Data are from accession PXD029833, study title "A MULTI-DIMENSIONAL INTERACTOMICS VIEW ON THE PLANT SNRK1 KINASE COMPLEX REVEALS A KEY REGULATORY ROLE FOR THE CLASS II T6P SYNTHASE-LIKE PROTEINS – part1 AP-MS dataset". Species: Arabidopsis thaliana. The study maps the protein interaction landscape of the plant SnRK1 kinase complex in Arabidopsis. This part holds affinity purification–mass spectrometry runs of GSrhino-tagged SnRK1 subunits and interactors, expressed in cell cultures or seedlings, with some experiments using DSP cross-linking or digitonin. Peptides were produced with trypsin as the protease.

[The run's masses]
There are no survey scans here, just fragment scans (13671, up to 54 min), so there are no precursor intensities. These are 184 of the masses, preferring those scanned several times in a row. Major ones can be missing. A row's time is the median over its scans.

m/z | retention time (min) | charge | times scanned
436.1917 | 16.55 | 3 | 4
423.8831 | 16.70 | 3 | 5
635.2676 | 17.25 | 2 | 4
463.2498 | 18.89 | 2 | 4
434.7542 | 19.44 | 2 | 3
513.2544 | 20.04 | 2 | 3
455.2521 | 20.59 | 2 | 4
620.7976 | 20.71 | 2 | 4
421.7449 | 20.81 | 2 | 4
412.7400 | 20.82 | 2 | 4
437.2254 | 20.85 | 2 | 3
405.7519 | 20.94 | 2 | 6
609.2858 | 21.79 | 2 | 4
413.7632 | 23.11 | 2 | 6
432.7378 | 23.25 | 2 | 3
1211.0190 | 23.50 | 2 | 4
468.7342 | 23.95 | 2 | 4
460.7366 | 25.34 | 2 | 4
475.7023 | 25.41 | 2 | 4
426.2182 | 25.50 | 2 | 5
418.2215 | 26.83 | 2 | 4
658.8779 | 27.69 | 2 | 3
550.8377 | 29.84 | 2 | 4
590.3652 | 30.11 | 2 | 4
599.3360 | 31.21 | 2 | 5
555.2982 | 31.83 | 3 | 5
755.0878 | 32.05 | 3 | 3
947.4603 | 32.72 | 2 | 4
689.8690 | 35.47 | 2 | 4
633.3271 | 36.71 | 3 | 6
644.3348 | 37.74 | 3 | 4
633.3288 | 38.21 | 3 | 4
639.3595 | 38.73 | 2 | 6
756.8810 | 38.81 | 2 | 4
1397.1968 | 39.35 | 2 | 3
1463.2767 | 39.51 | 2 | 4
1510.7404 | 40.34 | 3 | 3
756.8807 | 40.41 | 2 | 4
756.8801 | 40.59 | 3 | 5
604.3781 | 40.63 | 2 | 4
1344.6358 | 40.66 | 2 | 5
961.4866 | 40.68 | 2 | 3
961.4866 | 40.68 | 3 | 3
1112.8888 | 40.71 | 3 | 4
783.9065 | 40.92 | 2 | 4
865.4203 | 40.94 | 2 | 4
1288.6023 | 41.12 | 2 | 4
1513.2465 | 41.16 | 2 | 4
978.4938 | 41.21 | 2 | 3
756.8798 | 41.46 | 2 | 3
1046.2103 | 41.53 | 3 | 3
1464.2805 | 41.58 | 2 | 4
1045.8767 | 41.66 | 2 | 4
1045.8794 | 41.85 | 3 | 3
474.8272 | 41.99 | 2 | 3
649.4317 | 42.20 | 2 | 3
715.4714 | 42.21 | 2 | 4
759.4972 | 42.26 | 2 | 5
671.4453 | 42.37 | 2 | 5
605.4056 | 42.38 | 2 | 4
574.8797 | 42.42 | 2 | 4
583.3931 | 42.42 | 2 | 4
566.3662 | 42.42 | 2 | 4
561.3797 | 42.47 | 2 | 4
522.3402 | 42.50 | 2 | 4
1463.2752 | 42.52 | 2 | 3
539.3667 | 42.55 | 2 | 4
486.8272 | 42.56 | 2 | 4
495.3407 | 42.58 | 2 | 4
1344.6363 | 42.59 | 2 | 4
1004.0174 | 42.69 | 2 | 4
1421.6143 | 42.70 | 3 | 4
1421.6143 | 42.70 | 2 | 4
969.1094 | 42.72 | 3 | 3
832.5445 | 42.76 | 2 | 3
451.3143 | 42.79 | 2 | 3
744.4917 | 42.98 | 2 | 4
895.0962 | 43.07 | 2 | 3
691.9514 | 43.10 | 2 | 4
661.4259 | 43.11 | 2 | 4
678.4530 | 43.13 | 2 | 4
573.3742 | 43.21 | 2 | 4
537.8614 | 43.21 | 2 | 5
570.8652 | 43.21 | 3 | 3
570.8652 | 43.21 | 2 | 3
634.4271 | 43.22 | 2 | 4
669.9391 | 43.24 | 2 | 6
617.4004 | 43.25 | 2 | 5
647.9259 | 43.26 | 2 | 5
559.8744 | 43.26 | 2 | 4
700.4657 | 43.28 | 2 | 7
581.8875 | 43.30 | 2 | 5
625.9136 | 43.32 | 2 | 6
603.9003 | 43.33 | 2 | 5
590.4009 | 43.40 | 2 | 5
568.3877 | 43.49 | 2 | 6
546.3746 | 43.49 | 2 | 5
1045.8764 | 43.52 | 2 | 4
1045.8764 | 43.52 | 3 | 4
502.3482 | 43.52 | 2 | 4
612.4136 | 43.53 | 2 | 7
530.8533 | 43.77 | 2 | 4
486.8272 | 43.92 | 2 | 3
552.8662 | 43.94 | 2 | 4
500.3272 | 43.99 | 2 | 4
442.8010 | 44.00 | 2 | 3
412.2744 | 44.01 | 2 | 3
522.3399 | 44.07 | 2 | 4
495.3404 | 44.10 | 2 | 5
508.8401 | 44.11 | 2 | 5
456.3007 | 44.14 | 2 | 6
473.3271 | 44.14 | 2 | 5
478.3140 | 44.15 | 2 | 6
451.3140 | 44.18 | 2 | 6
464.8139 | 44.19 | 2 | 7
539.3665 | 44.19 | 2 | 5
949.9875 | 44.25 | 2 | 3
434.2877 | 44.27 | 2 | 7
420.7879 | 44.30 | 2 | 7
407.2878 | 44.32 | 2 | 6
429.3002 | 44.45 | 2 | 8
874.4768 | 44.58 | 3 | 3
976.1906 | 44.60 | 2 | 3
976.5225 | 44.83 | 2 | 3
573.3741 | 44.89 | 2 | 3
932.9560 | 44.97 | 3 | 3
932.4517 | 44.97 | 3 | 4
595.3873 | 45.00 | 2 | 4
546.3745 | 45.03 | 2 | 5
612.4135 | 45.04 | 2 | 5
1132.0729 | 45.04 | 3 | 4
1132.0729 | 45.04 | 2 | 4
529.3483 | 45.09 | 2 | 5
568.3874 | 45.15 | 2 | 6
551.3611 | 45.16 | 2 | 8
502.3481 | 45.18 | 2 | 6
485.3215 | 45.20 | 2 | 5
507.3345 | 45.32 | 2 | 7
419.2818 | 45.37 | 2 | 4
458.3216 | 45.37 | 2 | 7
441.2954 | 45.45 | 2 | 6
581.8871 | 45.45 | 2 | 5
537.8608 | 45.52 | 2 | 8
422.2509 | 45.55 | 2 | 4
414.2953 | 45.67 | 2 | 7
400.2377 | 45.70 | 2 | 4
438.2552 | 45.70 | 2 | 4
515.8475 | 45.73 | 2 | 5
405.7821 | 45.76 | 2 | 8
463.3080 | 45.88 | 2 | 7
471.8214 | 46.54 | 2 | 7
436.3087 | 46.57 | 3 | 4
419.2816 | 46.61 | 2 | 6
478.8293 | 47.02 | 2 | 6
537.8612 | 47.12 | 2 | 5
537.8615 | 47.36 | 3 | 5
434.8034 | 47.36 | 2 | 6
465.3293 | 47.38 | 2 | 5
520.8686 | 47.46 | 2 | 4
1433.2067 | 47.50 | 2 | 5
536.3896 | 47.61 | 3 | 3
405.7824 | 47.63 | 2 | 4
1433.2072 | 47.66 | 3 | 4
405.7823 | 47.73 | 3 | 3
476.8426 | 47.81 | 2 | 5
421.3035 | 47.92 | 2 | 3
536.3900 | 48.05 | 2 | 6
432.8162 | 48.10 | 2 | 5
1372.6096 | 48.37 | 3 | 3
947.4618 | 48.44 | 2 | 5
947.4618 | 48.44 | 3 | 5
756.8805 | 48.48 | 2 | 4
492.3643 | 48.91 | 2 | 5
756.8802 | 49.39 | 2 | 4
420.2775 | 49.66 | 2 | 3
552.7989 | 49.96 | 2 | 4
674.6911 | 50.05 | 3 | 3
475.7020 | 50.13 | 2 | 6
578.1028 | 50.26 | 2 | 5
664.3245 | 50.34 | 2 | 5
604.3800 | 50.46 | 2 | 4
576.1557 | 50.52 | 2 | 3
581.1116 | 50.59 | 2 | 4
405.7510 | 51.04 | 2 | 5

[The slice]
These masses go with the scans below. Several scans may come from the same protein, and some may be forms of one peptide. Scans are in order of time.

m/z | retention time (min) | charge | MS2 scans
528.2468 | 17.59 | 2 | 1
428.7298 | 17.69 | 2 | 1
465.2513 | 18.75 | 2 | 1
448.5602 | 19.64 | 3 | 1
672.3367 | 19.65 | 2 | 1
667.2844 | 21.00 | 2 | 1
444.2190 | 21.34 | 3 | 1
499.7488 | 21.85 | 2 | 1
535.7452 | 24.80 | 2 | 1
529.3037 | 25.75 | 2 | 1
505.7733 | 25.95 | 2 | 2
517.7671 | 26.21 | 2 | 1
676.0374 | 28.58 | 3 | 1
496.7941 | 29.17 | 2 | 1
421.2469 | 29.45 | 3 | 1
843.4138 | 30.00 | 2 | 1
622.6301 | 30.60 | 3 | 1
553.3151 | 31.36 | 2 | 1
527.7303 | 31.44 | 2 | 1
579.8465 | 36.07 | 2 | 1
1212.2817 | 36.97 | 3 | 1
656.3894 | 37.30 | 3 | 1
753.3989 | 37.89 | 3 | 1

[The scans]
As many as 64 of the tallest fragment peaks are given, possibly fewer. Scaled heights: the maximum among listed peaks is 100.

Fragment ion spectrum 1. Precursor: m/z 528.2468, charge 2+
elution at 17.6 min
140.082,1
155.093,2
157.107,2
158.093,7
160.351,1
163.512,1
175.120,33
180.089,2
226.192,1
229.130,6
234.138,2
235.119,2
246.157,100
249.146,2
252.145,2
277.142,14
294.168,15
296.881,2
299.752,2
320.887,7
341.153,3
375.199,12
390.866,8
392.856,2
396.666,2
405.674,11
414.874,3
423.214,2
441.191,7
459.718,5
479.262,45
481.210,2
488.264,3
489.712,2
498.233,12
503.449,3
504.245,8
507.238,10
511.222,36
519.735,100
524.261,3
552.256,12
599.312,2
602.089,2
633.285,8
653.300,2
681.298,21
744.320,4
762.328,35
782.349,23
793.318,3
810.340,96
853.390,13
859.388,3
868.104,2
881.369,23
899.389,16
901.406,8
Candidate sequences:
- HREEEEAR	99%
Protein: Protein RRC1 (RRC1, Q9C5J3)
What each peak is: 157.11 y1-H2O | 158.09 y1-NH3 | 175.12 y1 | 229.13 y2-NH3 | 246.16 y2 | 277.14 b2-NH3 | 294.17 b2 | 341.15 b5^2 | 375.20 y3 | 396.67 b6-H2O^2 | 405.67 b6^2 | 423.21 b3 | 441.19 b7^2 | 459.72 y7^2 | 504.25 y4 | 519.74 parent-NH3^2 | 524.26 a4 | 552.26 b4 | 633.29 y5 | 653.30 a5 | 681.30 b5 | 744.32 y6-H2O | 762.33 y6 | 782.35 a6 | 793.32 b6-NH3 | 810.34 b6 | 881.37 b7 | 901.41 y7-NH3

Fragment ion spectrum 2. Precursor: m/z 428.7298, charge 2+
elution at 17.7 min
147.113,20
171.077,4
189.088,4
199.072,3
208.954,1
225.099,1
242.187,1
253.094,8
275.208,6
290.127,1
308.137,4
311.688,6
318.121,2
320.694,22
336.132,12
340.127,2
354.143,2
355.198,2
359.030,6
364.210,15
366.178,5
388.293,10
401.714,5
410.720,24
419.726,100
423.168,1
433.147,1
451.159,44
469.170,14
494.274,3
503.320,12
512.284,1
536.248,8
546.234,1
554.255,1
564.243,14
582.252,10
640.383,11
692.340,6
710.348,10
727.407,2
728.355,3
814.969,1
Candidate sequences:
- ESHDLKK	99%
Protein: Splicing factor U2af large subunit B (U2AF65B, Q8L716)
What each peak is: 147.11 y1 | 189.09 a2 | 199.07 b2-H2O | 225.10 internal-SH | 242.19 internal-LK | 253.09 internal-HD | 275.21 y2 | 311.69 y5-H2O^2 | 320.69 y5^2 | 336.13 b3-H2O | 340.13 internal-SHD | 354.14 b3 | 364.21 y6^2 | 366.18 internal-HDL | 388.29 y3 | 419.73 parent-H2O^2 | 451.16 b4-H2O | 469.17 b4 | 494.27 internal-HDLK | 503.32 y4 | 554.26 a5 | 564.24 b5-H2O | 582.25 b5 | 640.38 y5 | 692.34 b6-H2O | 710.35 b6 | 727.41 y6

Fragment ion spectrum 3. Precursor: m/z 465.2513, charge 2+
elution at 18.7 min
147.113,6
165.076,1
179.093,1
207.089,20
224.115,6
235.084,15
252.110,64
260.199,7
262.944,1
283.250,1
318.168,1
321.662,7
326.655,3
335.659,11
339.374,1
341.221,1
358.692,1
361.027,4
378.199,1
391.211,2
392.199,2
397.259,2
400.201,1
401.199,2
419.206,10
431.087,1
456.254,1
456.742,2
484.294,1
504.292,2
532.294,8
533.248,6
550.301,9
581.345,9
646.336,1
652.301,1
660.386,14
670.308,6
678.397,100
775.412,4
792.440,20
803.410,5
Candidate sequences:
- HNPPSHLK	99%
Protein: Clathrin light chain 2 (CLC2, O04209)
What each peak is: 147.11 y1 | 224.12 a2 | 235.08 b2-NH3 | 252.11 b2 | 260.20 y2 | 326.66 b6-H2O^2 | 335.66 b6^2 | 392.20 b7^2 | 397.26 y3 | 419.21 internal-PPSH | 456.25 parent-H2O^2 | 456.74 parent-NH3^2 | 484.29 y4 | 532.29 internal-PPSHL | 533.25 b5 | 581.35 y5 | 652.30 b6-H2O | 660.39 y6-H2O | 670.31 b6 | 678.40 y6 | 775.41 y7-NH3 | 792.44 y7

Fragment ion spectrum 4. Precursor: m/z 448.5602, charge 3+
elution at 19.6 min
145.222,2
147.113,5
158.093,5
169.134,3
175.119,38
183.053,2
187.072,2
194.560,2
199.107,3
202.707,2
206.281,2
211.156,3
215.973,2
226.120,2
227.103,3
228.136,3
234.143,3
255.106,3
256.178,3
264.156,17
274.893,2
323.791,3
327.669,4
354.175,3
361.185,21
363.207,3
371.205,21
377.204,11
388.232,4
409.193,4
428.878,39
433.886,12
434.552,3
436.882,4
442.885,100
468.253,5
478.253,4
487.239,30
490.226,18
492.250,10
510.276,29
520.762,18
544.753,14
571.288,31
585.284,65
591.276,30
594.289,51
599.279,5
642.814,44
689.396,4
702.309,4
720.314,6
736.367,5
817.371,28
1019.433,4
Candidate sequences:
- RVDRPETEGER	99%
Protein: Eukaryotic translation initiation factor 4B2 (EIF4B2, Q9SAD7)
What each peak is: 158.09 y1-NH3 | 175.12 y1 | 187.07 internal-EG | 199.11 internal-PE-CO | 227.10 internal-PE | 256.18 b2 | 264.16 b4^2 | 354.18 b3-NH3 | 361.19 y3 | 371.21 b3 | 377.20 b6^2 | 409.19 y7^2 | 442.89 parent-NH3^3 | 487.24 y8^2 | 490.23 y4 | 492.25 b8^2 | 510.28 b4-NH3 | 520.76 b9^2 | 544.75 y9^2 | 585.28 b10^2 | 591.28 y5 | 594.29 y10^2 | 702.31 y6-H2O | 720.31 y6 | 817.37 y7

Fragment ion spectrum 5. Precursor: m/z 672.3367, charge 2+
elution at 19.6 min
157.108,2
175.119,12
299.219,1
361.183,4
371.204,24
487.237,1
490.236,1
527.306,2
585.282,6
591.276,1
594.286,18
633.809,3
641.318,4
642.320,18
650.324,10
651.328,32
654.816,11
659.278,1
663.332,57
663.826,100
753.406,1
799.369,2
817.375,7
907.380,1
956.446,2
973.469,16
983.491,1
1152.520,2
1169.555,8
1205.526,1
Same neutral mass as scan 4, in a different charge state and at about the same time. Shared peaks include scan 4's b3, b10^2, y1, y3, y5, y7, y8^2 and y10^2.
Candidate sequences:
- RVDRPETEGER	99%
Protein: Eukaryotic translation initiation factor 4B2 (EIF4B2, Q9SAD7)
What each peak is: 157.11 y1-H2O | 175.12 y1 | 361.18 y3 | 371.20 b3 | 487.24 y8^2 | 527.31 b4 | 585.28 b10^2 | 591.28 y5 | 594.29 y10^2 | 663.33 parent-H2O^2 | 663.83 parent-NH3^2 | 753.41 b6 | 817.38 y7 | 956.45 y8-NH3 | 973.47 y8 | 983.49 b8 | 1152.52 b10-NH3 | 1169.56 b10

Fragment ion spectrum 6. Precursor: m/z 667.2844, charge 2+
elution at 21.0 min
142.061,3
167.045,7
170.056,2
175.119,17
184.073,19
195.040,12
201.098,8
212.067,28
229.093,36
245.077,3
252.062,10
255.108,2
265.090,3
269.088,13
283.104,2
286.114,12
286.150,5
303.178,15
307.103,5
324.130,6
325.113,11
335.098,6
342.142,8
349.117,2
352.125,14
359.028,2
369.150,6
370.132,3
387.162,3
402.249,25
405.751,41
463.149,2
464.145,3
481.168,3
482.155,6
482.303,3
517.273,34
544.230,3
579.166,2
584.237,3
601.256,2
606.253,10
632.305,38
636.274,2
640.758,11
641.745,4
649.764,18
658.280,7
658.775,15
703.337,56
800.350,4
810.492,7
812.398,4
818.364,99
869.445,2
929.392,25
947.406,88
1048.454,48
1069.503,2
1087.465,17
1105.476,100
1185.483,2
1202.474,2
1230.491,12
Candidate sequences:
- NNGTEDADDVQR	99%
Protein: Probable mediator of RNA polymerase II transcription subunit 19b (MED19B, Q6NQD9)
What each peak is: 175.12 y1 | 201.10 a2 | 212.07 b2-NH3 | 229.09 b2 | 245.08 internal-ED | 269.09 b3-NH3 | 286.11 b3 | 286.15 y2-NH3 | 303.18 y2 | 369.15 b4-H2O | 370.13 b4-NH3 | 387.16 b4 | 402.25 y3 | 517.27 y4 | 601.26 y11-H2O^2 | 632.31 y5 | 658.28 parent-H2O^2 | 658.78 parent-NH3^2 | 703.34 y6 | 800.35 y7-H2O | 818.36 y7 | 929.39 y8-H2O | 947.41 y8 | 1048.45 y9 | 1087.47 y10-H2O | 1105.48 y10

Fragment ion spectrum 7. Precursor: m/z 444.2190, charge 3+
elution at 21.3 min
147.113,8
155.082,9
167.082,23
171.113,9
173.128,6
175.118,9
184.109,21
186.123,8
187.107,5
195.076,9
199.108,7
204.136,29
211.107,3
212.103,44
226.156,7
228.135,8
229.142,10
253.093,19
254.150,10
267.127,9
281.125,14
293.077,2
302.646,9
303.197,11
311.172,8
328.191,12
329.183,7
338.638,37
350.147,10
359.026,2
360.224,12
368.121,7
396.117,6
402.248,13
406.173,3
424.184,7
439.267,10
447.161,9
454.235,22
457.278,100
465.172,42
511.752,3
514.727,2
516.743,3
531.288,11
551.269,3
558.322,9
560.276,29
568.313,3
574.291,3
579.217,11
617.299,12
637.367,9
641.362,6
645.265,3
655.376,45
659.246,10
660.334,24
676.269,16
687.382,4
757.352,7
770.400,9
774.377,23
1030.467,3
Candidate sequences:
- PNPDHDPTPGVGK	99%
Protein: Splicing factor U2af large subunit B (U2AF65B, Q8L716)
What each peak is: 147.11 y1 | 155.08 internal-PG | 171.11 internal-PT-CO | 184.11 a2 | 186.12 y2-H2O | 187.11 y2-NH3 | 195.08 b2-NH3 | 199.11 internal-PT | 204.14 y2 | 212.10 b2 | 229.14 y5^2 | 253.09 internal-DH | 254.15 internal-PGV | 281.13 b5^2 | 311.17 internal-PGVG | 328.19 y7^2 | 338.64 b6^2 | 350.15 internal-PDH | 360.22 y4 | 368.12 internal-DHD | 406.17 b4-H2O | 424.18 b4 | 454.24 y9^2 | 457.28 y5 | 465.17 internal-PDHD | 511.75 y10^2 | 514.73 b10^2 | 551.27 y11-H2O^2 | 558.32 y6 | 560.28 y11^2 | 617.30 y12^2 | 637.37 y7-H2O | 655.38 y7 | 659.25 b6-NH3 | 676.27 b6 | 770.40 y8

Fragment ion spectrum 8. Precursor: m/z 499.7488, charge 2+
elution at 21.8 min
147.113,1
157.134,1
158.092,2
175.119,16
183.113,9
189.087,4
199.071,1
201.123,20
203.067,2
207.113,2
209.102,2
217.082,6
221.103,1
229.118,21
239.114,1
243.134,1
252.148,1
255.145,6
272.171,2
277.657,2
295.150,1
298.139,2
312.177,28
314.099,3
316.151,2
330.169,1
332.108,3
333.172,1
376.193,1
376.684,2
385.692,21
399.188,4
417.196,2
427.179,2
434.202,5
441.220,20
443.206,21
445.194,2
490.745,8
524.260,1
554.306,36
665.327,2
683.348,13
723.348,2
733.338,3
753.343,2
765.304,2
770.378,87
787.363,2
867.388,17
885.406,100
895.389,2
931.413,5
Candidate sequences:
- IDSELEHR	99%
Protein: Eukaryotic translation initiation factor 4B2 (EIF4B2, Q9SAD7)
What each peak is: 158.09 y1-NH3 | 175.12 y1 | 189.09 internal-SE-CO | 199.07 internal-SE-H2O | 201.12 a2 | 203.07 internal-DS | 217.08 internal-SE | 229.12 b2 | 243.13 internal-EL | 277.66 y4^2 | 295.15 y2-NH3 | 298.14 b3-H2O | 312.18 y2 | 314.10 internal-DSE-H2O | 316.15 b3 | 330.17 internal-SEL | 332.11 internal-DSE | 333.17 y5-H2O^2 | 376.68 y6-H2O^2 | 385.69 y6^2 | 417.20 a4 | 427.18 b4-H2O | 434.20 y7-H2O^2 | 441.22 y3 | 443.21 y7^2 | 445.19 b4 | 490.75 parent-H2O^2 | 554.31 y4 | 683.35 y5 | 770.38 y6 | 867.39 y7-H2O | 885.41 y7

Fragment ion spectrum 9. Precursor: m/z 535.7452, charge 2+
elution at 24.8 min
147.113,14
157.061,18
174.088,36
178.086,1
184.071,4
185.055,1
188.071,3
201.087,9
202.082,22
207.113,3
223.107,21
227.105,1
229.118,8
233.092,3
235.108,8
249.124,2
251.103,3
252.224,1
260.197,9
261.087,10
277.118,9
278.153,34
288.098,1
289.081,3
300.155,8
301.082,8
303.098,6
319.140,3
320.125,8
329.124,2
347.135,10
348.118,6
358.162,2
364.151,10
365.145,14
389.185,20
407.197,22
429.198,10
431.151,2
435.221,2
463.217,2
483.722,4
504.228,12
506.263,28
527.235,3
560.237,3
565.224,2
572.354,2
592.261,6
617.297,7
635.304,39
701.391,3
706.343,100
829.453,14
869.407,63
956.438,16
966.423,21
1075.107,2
Candidate sequences:
- NSYAEVEMK	99%
Protein: Protein RRC1 (RRC1, Q9C5J3)
What each peak is: 147.11 y1 | 174.09 a2 | 184.07 b2-H2O | 185.06 b2-NH3 | 201.09 internal-AE | 202.08 b2 | 207.11 internal-YA-CO | 223.11 internal-SY-CO | 229.12 internal-EV | 233.09 internal-SY-H2O | 235.11 internal-YA | 251.10 internal-SY | 261.09 internal-EM | 278.15 y2 | 300.16 internal-AEV | 347.14 b3-H2O | 348.12 b3-NH3 | 358.16 internal-EVE | 364.15 internal-YAE | 365.15 b3 | 389.19 y3-H2O | 407.20 y3 | 429.20 internal-AEVE | 463.22 internal-YAEV | 506.26 y4 | 527.24 parent-NH3^2 | 565.22 b5 | 617.30 y5-H2O | 635.30 y5 | 706.34 y6 | 869.41 y7 | 956.44 y8

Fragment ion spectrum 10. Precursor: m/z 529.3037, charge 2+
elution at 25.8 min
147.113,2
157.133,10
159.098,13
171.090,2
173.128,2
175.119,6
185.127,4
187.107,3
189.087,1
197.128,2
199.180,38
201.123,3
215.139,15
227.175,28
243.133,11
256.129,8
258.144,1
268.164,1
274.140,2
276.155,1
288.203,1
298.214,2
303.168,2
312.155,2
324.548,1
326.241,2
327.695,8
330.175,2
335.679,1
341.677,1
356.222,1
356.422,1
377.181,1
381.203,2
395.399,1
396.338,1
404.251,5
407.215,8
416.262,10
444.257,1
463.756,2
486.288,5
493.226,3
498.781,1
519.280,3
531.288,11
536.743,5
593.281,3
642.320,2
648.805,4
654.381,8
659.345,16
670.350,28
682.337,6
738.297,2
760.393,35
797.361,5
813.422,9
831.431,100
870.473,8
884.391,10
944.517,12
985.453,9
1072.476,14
Candidate sequences:
- LLATQDQLR	99%
Protein: Homeobox-leucine zipper protein HDG6 (HDG6, Q9FVI6)
What each peak is: 157.13 internal-LA-CO | 175.12 y1 | 185.13 internal-LA | 199.18 a2 | 227.18 b2 | 288.20 y2 | 298.21 b3 | 330.18 y5^2 | 407.22 y7-H2O^2 | 416.26 y3 | 463.76 y8-H2O^2 | 531.29 y4 | 642.32 y5-NH3 | 659.35 y5 | 760.39 y6 | 813.42 y7-H2O | 831.43 y7 | 944.52 y8

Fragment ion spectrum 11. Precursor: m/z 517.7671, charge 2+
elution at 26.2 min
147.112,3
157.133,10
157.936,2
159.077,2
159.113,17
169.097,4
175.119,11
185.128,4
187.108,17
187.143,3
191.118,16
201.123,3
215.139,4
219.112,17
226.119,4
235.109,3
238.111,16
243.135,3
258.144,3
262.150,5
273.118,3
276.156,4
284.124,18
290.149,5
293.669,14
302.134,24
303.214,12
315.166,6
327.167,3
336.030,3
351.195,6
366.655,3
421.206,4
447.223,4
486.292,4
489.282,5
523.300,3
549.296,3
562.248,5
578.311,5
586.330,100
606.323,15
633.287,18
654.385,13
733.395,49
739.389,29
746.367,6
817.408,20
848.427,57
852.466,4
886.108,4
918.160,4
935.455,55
Candidate sequences:
- VSDFPQVSR	99%
Protein: Eukaryotic translation initiation factor 4B2 (EIF4B2, Q9SAD7)
What each peak is: 159.11 a2 | 169.10 b2-H2O | 175.12 y1 | 187.11 b2 | 226.12 internal-PQ | 262.15 y2 | 284.12 b3-H2O | 293.67 y5^2 | 302.13 b3 | 315.17 internal-QVS | 489.28 y4 | 586.33 y5 | 733.40 y6 | 848.43 y7 | 935.46 y8

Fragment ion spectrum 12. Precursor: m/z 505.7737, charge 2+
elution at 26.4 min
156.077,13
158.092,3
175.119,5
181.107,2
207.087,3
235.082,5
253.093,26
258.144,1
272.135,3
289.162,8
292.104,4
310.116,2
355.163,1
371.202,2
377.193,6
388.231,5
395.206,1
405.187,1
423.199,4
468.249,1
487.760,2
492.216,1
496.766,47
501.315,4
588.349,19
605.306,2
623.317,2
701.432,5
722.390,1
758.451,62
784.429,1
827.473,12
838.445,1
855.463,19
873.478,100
Candidate sequences:
- HN(+0.98)GLSLVGGR	99%
Protein: Protein RRC1 (RRC1, Q9C5J3)
What each peak is: 158.09 y1-NH3 | 175.12 y1 | 235.08 b2-H2O | 253.09 b2 | 258.14 internal-GLS | 272.14 y3-NH3 | 289.16 y3 | 292.10 b3-H2O | 310.12 b3 | 371.20 y4-NH3 | 388.23 y4 | 395.21 a4 | 405.19 b4-H2O | 423.20 b4 | 492.22 b5-H2O | 496.77 parent-H2O^2 | 501.32 y5 | 588.35 y6 | 605.31 b6-H2O | 623.32 b6 | 701.43 y7 | 722.39 b7 | 758.45 y8 | 855.46 y9-H2O | 873.48 y9

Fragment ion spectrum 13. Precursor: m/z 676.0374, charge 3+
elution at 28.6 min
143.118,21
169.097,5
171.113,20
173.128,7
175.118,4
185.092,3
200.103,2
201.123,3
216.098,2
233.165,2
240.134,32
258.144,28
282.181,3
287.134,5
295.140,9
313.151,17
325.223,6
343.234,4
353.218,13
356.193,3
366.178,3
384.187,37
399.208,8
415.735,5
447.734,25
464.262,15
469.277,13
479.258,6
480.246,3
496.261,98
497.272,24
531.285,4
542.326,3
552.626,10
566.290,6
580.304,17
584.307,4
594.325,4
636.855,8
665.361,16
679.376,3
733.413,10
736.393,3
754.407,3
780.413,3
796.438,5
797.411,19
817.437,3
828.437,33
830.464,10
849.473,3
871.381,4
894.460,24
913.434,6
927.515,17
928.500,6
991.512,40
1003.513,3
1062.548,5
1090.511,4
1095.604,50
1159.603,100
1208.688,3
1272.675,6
Candidate sequences:
- AVSLPSQALPAPPPGHM(+15.99)AIR	95%
Protein: Protein RRC1 (RRC1, Q9C5J3)
What each peak is: 143.12 a2 | 169.10 internal-PA | 171.11 b2 | 173.13 internal-SL-CO | 175.12 y1 | 185.09 internal-PS | 200.10 internal-QA | 201.12 internal-SL | 216.10 internal-SQ | 240.13 b3-H2O | 258.14 b3 | 282.18 internal-ALP | 287.13 internal-SQA | 295.14 internal-PSQ-H2O | 313.15 internal-PSQ | 353.22 b4-H2O | 384.19 internal-PSQA | 399.21 y7^2 | 415.74 y8-CH4SO^2 | 447.73 y8^2 | 464.26 y9-CH4SO^2 | 496.26 y9^2 | 497.27 internal-PSQAL | 580.30 y11^2 | 594.33 internal-PSQALP | 665.36 b7-H2O | 733.41 y7-CH4SO | 736.39 y14^2 | 754.41 b8 | 796.44 y16-CH4SO^2 | 797.41 y7 | 828.44 y16^2 | 830.46 y8-CH4SO | 894.46 y8 | 927.52 y9-CH4SO | 928.50 y18^2 | 991.51 y9 | 1062.55 y10 | 1095.60 y11-CH4SO | 1159.60 y11 | 1208.69 y12-CH4SO | 1272.68 y12

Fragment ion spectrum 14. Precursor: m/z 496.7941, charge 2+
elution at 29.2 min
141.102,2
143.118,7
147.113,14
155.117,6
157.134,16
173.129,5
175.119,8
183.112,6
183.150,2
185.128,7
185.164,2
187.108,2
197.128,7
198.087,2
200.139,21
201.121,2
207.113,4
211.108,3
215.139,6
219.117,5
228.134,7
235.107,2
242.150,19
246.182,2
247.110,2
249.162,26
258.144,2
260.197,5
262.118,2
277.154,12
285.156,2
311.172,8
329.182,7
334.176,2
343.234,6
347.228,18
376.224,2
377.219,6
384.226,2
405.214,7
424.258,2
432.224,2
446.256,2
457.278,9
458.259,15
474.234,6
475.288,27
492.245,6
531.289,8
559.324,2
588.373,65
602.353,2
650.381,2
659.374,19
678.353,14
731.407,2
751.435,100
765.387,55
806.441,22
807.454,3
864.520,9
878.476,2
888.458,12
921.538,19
Candidate sequences:
- AGLYIQSLK	99%
Protein: Clathrin heavy chain 1 (CHC1, Q0WNJ6) (or a close relative)
What each peak is: 147.11 y1 | 242.15 b3 | 249.16 internal-LY-CO | 260.20 y2 | 277.15 internal-LY | 311.17 internal-IQS-H2O | 329.18 internal-IQS | 334.18 internal-GLY | 347.23 y3 | 376.22 y6^2 | 377.22 a4 | 405.21 b4 | 457.28 y4-H2O | 458.26 y4-NH3 | 475.29 y4 | 492.25 internal-YIQS | 588.37 y5 | 751.44 y6 | 864.52 y7 | 921.54 y8

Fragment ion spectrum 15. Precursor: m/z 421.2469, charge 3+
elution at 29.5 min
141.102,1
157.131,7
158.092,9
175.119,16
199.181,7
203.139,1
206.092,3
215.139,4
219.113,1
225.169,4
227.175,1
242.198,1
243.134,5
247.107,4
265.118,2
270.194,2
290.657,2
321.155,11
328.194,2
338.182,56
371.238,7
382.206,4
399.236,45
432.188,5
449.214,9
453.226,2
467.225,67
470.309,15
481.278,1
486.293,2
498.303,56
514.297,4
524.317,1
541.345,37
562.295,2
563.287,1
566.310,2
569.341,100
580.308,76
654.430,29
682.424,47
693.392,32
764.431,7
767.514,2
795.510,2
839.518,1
Candidate sequences:
- RIEVALIEYR	99%
Protein: Protein RRC1 (RRC1, Q9C5J3)
What each peak is: 158.09 y1-NH3 | 175.12 y1 | 199.18 internal-LI-CO | 215.14 internal-IE-CO | 227.18 internal-LI | 242.20 a2 | 243.13 internal-IE | 270.19 b2 | 290.66 y4^2 | 321.16 y2-NH3 | 338.18 y2 | 371.24 a3 | 382.21 b3-NH3 | 399.24 b3 | 449.21 y3-H2O | 467.23 y3 | 470.31 a4 | 481.28 b4-NH3 | 498.30 b4 | 541.35 a5 | 562.30 y4-H2O | 563.29 y4-NH3 | 569.34 b5 | 580.31 y4 | 654.43 a6 | 682.42 b6 | 693.39 y5 | 764.43 y6 | 767.51 a7 | 795.51 b7

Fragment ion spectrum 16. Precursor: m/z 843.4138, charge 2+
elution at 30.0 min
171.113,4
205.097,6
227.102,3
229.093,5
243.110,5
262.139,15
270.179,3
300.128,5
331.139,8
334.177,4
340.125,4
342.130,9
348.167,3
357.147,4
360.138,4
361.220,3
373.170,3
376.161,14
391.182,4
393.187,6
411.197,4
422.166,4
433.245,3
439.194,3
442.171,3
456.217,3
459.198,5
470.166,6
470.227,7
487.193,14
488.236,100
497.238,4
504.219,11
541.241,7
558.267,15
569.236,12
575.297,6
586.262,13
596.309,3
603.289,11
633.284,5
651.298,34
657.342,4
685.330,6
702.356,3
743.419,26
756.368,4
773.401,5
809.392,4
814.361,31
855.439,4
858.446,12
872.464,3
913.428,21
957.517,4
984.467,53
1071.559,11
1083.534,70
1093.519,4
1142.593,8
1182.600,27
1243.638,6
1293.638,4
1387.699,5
Candidate sequences:
- FGGNQVVAVYYPEDK	99%
Protein: Splicing factor U2af large subunit B (U2AF65B, Q8L716)
What each peak is: 171.11 internal-VA | 205.10 b2 | 227.10 internal-PE | 229.09 internal-GGN | 243.11 internal-NQ | 262.14 y2 | 270.18 internal-VVA | 300.13 internal-GNQ | 334.18 internal-AVY | 342.13 internal-PED | 348.17 a4 | 373.17 y3-H2O | 376.16 b4 | 391.18 y3 | 433.25 internal-VAVY | 470.23 y4-H2O | 487.19 b5-NH3 | 488.24 y4 | 497.24 internal-AVYY | 504.22 b5 | 575.30 a6 | 586.26 b6-NH3 | 603.29 b6 | 633.28 y5-H2O | 651.30 y5 | 685.33 b7-NH3 | 702.36 b7 | 756.37 b8-NH3 | 814.36 y6 | 855.44 b9-NH3 | 872.46 b9 | 913.43 y7 | 984.47 y8 | 1083.53 y9 | 1182.60 y10 | 1293.64 y11-NH3

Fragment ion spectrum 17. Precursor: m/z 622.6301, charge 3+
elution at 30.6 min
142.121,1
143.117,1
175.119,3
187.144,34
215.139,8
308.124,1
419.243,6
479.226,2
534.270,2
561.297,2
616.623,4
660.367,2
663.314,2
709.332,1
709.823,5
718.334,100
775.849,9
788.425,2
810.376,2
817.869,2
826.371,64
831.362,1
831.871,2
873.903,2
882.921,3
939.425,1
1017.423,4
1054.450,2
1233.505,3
Candidate sequences:
- TLTDPQRDEFEDMLR	99%
Protein: Protein RRC1 (RRC1, Q9C5J3)
What each peak is: 175.12 y1 | 187.14 a2 | 215.14 b2 | 419.24 y3 | 534.27 y4 | 616.62 parent-H2O^3 | 663.31 y5 | 709.33 y11-H2O^2 | 709.82 y11-NH3^2 | 718.33 y11^2 | 775.85 y12^2 | 810.38 y6 | 826.37 y13^2 | 873.90 y14-H2O^2 | 882.92 y14^2 | 939.43 y7 | 1054.45 y8

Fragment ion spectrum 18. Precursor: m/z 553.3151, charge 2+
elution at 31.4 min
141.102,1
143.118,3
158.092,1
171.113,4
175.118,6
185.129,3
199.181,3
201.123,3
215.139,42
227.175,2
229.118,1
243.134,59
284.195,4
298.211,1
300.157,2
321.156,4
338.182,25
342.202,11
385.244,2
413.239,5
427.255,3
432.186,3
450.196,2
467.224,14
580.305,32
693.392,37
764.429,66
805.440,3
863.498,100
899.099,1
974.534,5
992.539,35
Compared with scan 15, the neutral mass is about 156.10 Da lighter. The peaks in common include that scan's y1, y2, y3, y4, y5 and y6. Shifted by that mass: that scan's b3 to 243.13 (b2 here), b4 to 342.20 (b3 here), b5 to 413.24 (b4 here).
Candidate sequences:
- IEVALIEYR	99%
Protein: Protein RRC1 (RRC1, Q9C5J3)
What each peak is: 143.12 internal-VA-CO | 158.09 y1-NH3 | 171.11 internal-VA | 175.12 y1 | 185.13 internal-AL | 199.18 internal-LI-CO | 201.12 internal-EV-CO | 215.14 a2 | 227.18 internal-LI | 229.12 internal-EV | 243.13 b2 | 284.20 internal-VAL | 298.21 internal-ALI | 300.16 internal-EVA | 321.16 y2-NH3 | 338.18 y2 | 342.20 b3 | 385.24 a4 | 413.24 b4 | 427.26 internal-ALIE | 450.20 y3-NH3 | 467.22 y3 | 580.31 y4 | 693.39 y5 | 764.43 y6 | 863.50 y7 | 974.53 y8-H2O | 992.54 y8

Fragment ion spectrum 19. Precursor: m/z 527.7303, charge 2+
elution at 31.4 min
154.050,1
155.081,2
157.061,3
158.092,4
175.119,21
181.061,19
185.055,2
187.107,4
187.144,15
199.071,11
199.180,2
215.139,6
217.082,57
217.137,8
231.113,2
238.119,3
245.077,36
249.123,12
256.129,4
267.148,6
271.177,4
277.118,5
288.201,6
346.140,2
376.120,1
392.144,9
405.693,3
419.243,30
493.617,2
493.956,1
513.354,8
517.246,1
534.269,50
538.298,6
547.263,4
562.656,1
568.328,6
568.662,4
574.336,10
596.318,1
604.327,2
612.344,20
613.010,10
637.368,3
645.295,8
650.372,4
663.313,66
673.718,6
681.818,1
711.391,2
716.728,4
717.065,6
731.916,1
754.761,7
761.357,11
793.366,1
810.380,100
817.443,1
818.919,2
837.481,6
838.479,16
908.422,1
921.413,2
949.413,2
Against scan 17, the neutral mass is about 811.42 Da lighter. The peaks in common include that scan's y1, y3, y4, y5 and y6.
Candidate sequences:
- DEFEDMLR	99%
Protein: Protein RRC1 (RRC1, Q9C5J3) (or a close relative)
What each peak is: 158.09 y1-NH3 | 175.12 y1 | 217.08 a2 | 245.08 b2 | 249.12 internal-EF-CO | 271.18 y2-NH3 | 277.12 internal-EF | 288.20 y2 | 376.12 internal-EDM | 392.14 b3 | 405.69 y6^2 | 419.24 y3 | 517.25 y4-NH3 | 534.27 y4 | 645.30 y5-H2O | 663.31 y5 | 810.38 y6 | 921.41 y7-H2O

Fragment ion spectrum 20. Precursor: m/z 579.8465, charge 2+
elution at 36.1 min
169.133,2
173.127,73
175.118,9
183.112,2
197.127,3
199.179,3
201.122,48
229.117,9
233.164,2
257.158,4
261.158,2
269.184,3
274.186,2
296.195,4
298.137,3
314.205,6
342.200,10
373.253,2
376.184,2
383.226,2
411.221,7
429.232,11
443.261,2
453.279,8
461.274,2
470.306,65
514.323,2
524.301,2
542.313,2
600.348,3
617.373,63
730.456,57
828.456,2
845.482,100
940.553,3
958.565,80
Candidate sequences:
- SLLDLFPVVR	99%
Protein: Uncharacterized protein (Q9FMN9)
What each peak is: 169.13 internal-PV-CO | 173.13 a2 | 175.12 y1 | 183.11 b2-H2O | 197.13 internal-PV | 201.12 b2 | 229.12 internal-LD | 233.16 internal-LF-CO | 257.16 y2-NH3 | 261.16 internal-LF | 274.19 y2 | 296.20 b3-H2O | 314.21 b3 | 342.20 internal-LLD | 373.25 y3 | 376.18 internal-DLF | 411.22 b4-H2O | 429.23 b4 | 443.26 internal-FPVV | 453.28 y4-NH3 | 470.31 y4 | 514.32 a5 | 524.30 b5-H2O | 542.31 b5 | 600.35 y5-NH3 | 617.37 y5 | 730.46 y6 | 828.46 y7-NH3 | 845.48 y7 | 940.55 y8-H2O | 958.57 y8

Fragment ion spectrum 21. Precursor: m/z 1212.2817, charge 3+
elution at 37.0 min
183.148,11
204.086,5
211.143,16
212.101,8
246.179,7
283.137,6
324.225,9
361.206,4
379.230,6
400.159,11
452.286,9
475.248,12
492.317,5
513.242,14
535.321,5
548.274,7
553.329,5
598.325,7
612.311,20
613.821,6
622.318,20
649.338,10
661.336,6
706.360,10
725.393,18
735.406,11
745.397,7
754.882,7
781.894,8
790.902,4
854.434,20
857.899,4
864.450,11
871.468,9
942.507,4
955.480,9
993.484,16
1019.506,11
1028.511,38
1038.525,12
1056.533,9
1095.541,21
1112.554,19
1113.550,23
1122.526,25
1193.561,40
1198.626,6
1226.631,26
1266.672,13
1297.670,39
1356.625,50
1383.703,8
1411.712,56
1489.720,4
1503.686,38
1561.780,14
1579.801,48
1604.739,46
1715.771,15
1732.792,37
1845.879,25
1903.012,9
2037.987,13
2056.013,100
Candidate sequences:
- FDHIVIETTGLANPAPIIQTFYAEEEIFNDVK	99%
Protein: CobW C-terminal domain-containing protein (At1g80480, A0A654ESB2)
What each peak is: 183.15 internal-PI-CO | 211.14 internal-PI | 212.10 internal-NP | 246.18 y2 | 283.14 internal-ANP | 324.23 internal-PII | 361.21 y3 | 379.23 internal-PAPI | 400.16 b3 | 452.29 internal-PIIQ | 475.25 y4 | 492.32 internal-PAPII | 513.24 b4 | 548.27 b10-H2O^2 | 553.33 internal-PIIQT | 612.31 b5 | 613.82 b11^2 | 622.32 y5 | 649.34 b12^2 | 706.36 b13^2 | 725.39 b6 | 754.88 b14^2 | 781.89 b15-NH3^2 | 854.43 b7 | 857.90 y14-H2O^2 | 955.48 b8 | 993.48 y8 | 1019.51 y17-H2O^2 | 1028.51 y17^2 | 1038.53 b9-H2O | 1056.53 b9 | 1095.54 b10-H2O | 1112.55 y19^2 | 1113.55 b10 | 1122.53 y9 | 1193.56 y10 | 1226.63 b11 | 1297.67 b12 | 1356.63 y11 | 1411.71 b13 | 1503.69 y12 | 1561.78 y28^2 | 1579.80 b15 | 1604.74 y13 | 1715.77 y14-NH3 | 1732.79 y14 | 1845.88 y15 | 1903.01 b18 | 2037.99 y17-H2O | 2056.01 y17

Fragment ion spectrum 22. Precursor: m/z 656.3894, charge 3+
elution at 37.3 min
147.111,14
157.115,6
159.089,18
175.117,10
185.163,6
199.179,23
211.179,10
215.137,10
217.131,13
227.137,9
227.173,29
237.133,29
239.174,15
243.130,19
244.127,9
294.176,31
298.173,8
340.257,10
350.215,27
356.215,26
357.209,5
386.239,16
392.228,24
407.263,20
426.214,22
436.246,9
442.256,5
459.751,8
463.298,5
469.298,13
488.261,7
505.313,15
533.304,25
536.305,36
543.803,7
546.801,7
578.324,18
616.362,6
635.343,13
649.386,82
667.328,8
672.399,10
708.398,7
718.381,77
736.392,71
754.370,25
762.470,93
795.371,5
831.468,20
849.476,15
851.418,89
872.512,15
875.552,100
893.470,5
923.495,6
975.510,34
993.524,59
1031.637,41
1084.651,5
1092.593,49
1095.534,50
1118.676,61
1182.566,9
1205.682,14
Candidate sequences:
- VHLLDGTISGVLLLELFK	99%
Protein: Probable amino-acid acetyltransferase NAGS1, chloroplastic (NAGS1, Q84JF4) (or a close relative)
What each peak is: 147.11 y1 | 199.18 internal-LL-CO | 215.14 internal-TI | 227.17 internal-LL | 237.13 b2 | 243.13 internal-LE | 244.13 internal-SGV | 294.18 y2 | 340.26 internal-LLL | 350.22 b3 | 356.22 internal-LLE | 357.21 internal-ISGV | 407.26 y3 | 459.75 b9-H2O^2 | 463.30 b4 | 469.30 internal-LLLE | 488.26 b10-H2O^2 | 536.31 y4 | 546.80 b11^2 | 578.32 b5 | 635.34 b6 | 649.39 y5 | 708.40 a7 | 718.38 b7-H2O | 736.39 b7 | 762.47 y6 | 831.47 b8-H2O | 849.48 b8 | 875.55 y7 | 975.51 b10-H2O | 993.52 b10 | 1031.64 y9 | 1092.59 b11 | 1118.68 y10 | 1205.68 b12

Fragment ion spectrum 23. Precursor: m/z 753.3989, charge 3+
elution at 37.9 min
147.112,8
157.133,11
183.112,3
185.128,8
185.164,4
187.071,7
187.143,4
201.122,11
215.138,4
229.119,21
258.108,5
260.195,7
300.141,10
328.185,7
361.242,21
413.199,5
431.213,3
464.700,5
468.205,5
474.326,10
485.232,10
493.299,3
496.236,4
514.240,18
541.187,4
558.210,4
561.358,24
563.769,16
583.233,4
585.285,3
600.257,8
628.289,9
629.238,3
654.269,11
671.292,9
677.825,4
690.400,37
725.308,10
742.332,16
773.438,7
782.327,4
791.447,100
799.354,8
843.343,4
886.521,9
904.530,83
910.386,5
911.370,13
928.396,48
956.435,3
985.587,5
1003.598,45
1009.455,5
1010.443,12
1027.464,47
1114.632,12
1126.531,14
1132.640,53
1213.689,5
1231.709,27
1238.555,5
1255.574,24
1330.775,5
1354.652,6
Candidate sequences:
- ALDNADAAGEVVEVLTESLTLK	99%
Protein: Protein RRC1 (RRC1, Q9C5J3)
What each peak is: 147.11 y1 | 157.13 a2 | 183.11 internal-SL-H2O | 185.13 b2 | 187.07 internal-AD | 187.14 internal-LT-CO | 201.12 internal-SL | 215.14 internal-LT | 229.12 internal-LD | 258.11 internal-ADA | 260.20 y2 | 328.19 internal-EVV | 361.24 y3 | 431.21 internal-LTES | 468.21 b5-NH3 | 474.33 y4 | 485.23 b5 | 493.30 y9-H2O^2 | 561.36 y5 | 583.23 b6-NH3 | 600.26 b6 | 654.27 b7-NH3 | 671.29 b7 | 690.40 y6 | 725.31 b8-NH3 | 742.33 b8 | 773.44 y7-H2O | 782.33 b9-NH3 | 791.45 y7 | 799.35 b9 | 886.52 y8-H2O | 904.53 y8 | 910.39 b10-H2O | 911.37 b10-NH3 | 928.40 b10 | 985.59 y9-H2O | 1003.60 y9 | 1009.46 b11-H2O | 1010.44 b11-NH3 | 1027.46 b11 | 1114.63 y10-H2O | 1126.53 b12 | 1132.64 y10 | 1213.69 y11-H2O | 1231.71 y11 | 1238.56 b13-NH3 | 1255.57 b13 | 1330.78 y12 | 1354.65 b14

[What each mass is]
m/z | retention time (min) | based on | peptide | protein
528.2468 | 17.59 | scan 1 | HREEEEAR | RRC1
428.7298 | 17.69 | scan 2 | ESHDLKK | U2AF65B
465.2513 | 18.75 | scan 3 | HNPPSHLK | CLC2
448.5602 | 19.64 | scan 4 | RVDRPETEGER | EIF4B2
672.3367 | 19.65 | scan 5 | RVDRPETEGER | EIF4B2
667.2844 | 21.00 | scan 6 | NNGTEDADDVQR | MED19B
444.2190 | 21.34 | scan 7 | PNPDHDPTPGVGK | U2AF65B
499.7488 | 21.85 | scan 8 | IDSELEHR | EIF4B2
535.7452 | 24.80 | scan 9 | NSYAEVEMK | RRC1
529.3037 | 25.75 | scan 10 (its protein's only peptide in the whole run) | LLATQDQLR | HDG6 (rests on one peptide)
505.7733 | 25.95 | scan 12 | HN(+0.98)GLSLVGGR | RRC1
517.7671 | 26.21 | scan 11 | VSDFPQVSR | EIF4B2
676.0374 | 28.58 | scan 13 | AVSLPSQALPAPPPGHM(+15.99)AIR | RRC1
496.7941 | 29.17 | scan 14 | AGLYIQSLK | CHC1 (or a close relative)
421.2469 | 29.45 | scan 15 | RIEVALIEYR | RRC1
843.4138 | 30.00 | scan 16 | FGGNQVVAVYYPEDK | U2AF65B
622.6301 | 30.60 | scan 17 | TLTDPQRDEFEDMLR | RRC1
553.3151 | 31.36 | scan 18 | IEVALIEYR | RRC1
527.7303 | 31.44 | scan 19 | DEFEDMLR | RRC1 (or a close relative)
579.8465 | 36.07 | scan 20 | SLLDLFPVVR | Uncharacterized protein (Q9FMN9)
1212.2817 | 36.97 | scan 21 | FDHIVIETTGLANPAPIIQTFYAEEEIFNDVK | CobW C-terminal domain-containing protein (A0A654ESB2)
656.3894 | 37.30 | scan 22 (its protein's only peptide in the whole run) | VHLLDGTISGVLLLELFK | NAGS1 (or a close relative) (rests on one peptide)
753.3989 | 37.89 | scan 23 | ALDNADAAGEVVEVLTESLTLK | RRC1

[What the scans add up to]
- Scans 1, 9, 12, 13, 15, 17, 18, 19 and 23: 9 peptides of Protein RRC1 (RRC1, Q9C5J3). These scans cover residues 16-23, 260-279, 436-450, 466-487, 645-654, 701-709 and 801-810 of its 946 residues. 1 of the peptides could also come from a close relative.
- Scans 2, 7 and 16: 3 peptides of Splicing factor U2af large subunit B (U2AF65B, Q8L716). These scans cover residues 38-44, 532-544 and 567-581 of its 589 residues.
- Scans 4, 5, 8 and 11: 3 peptides of Eukaryotic translation initiation factor 4B2 (EIF4B2, Q9SAD7). These scans cover residues 151-159 and 386-404 of its 549 residues.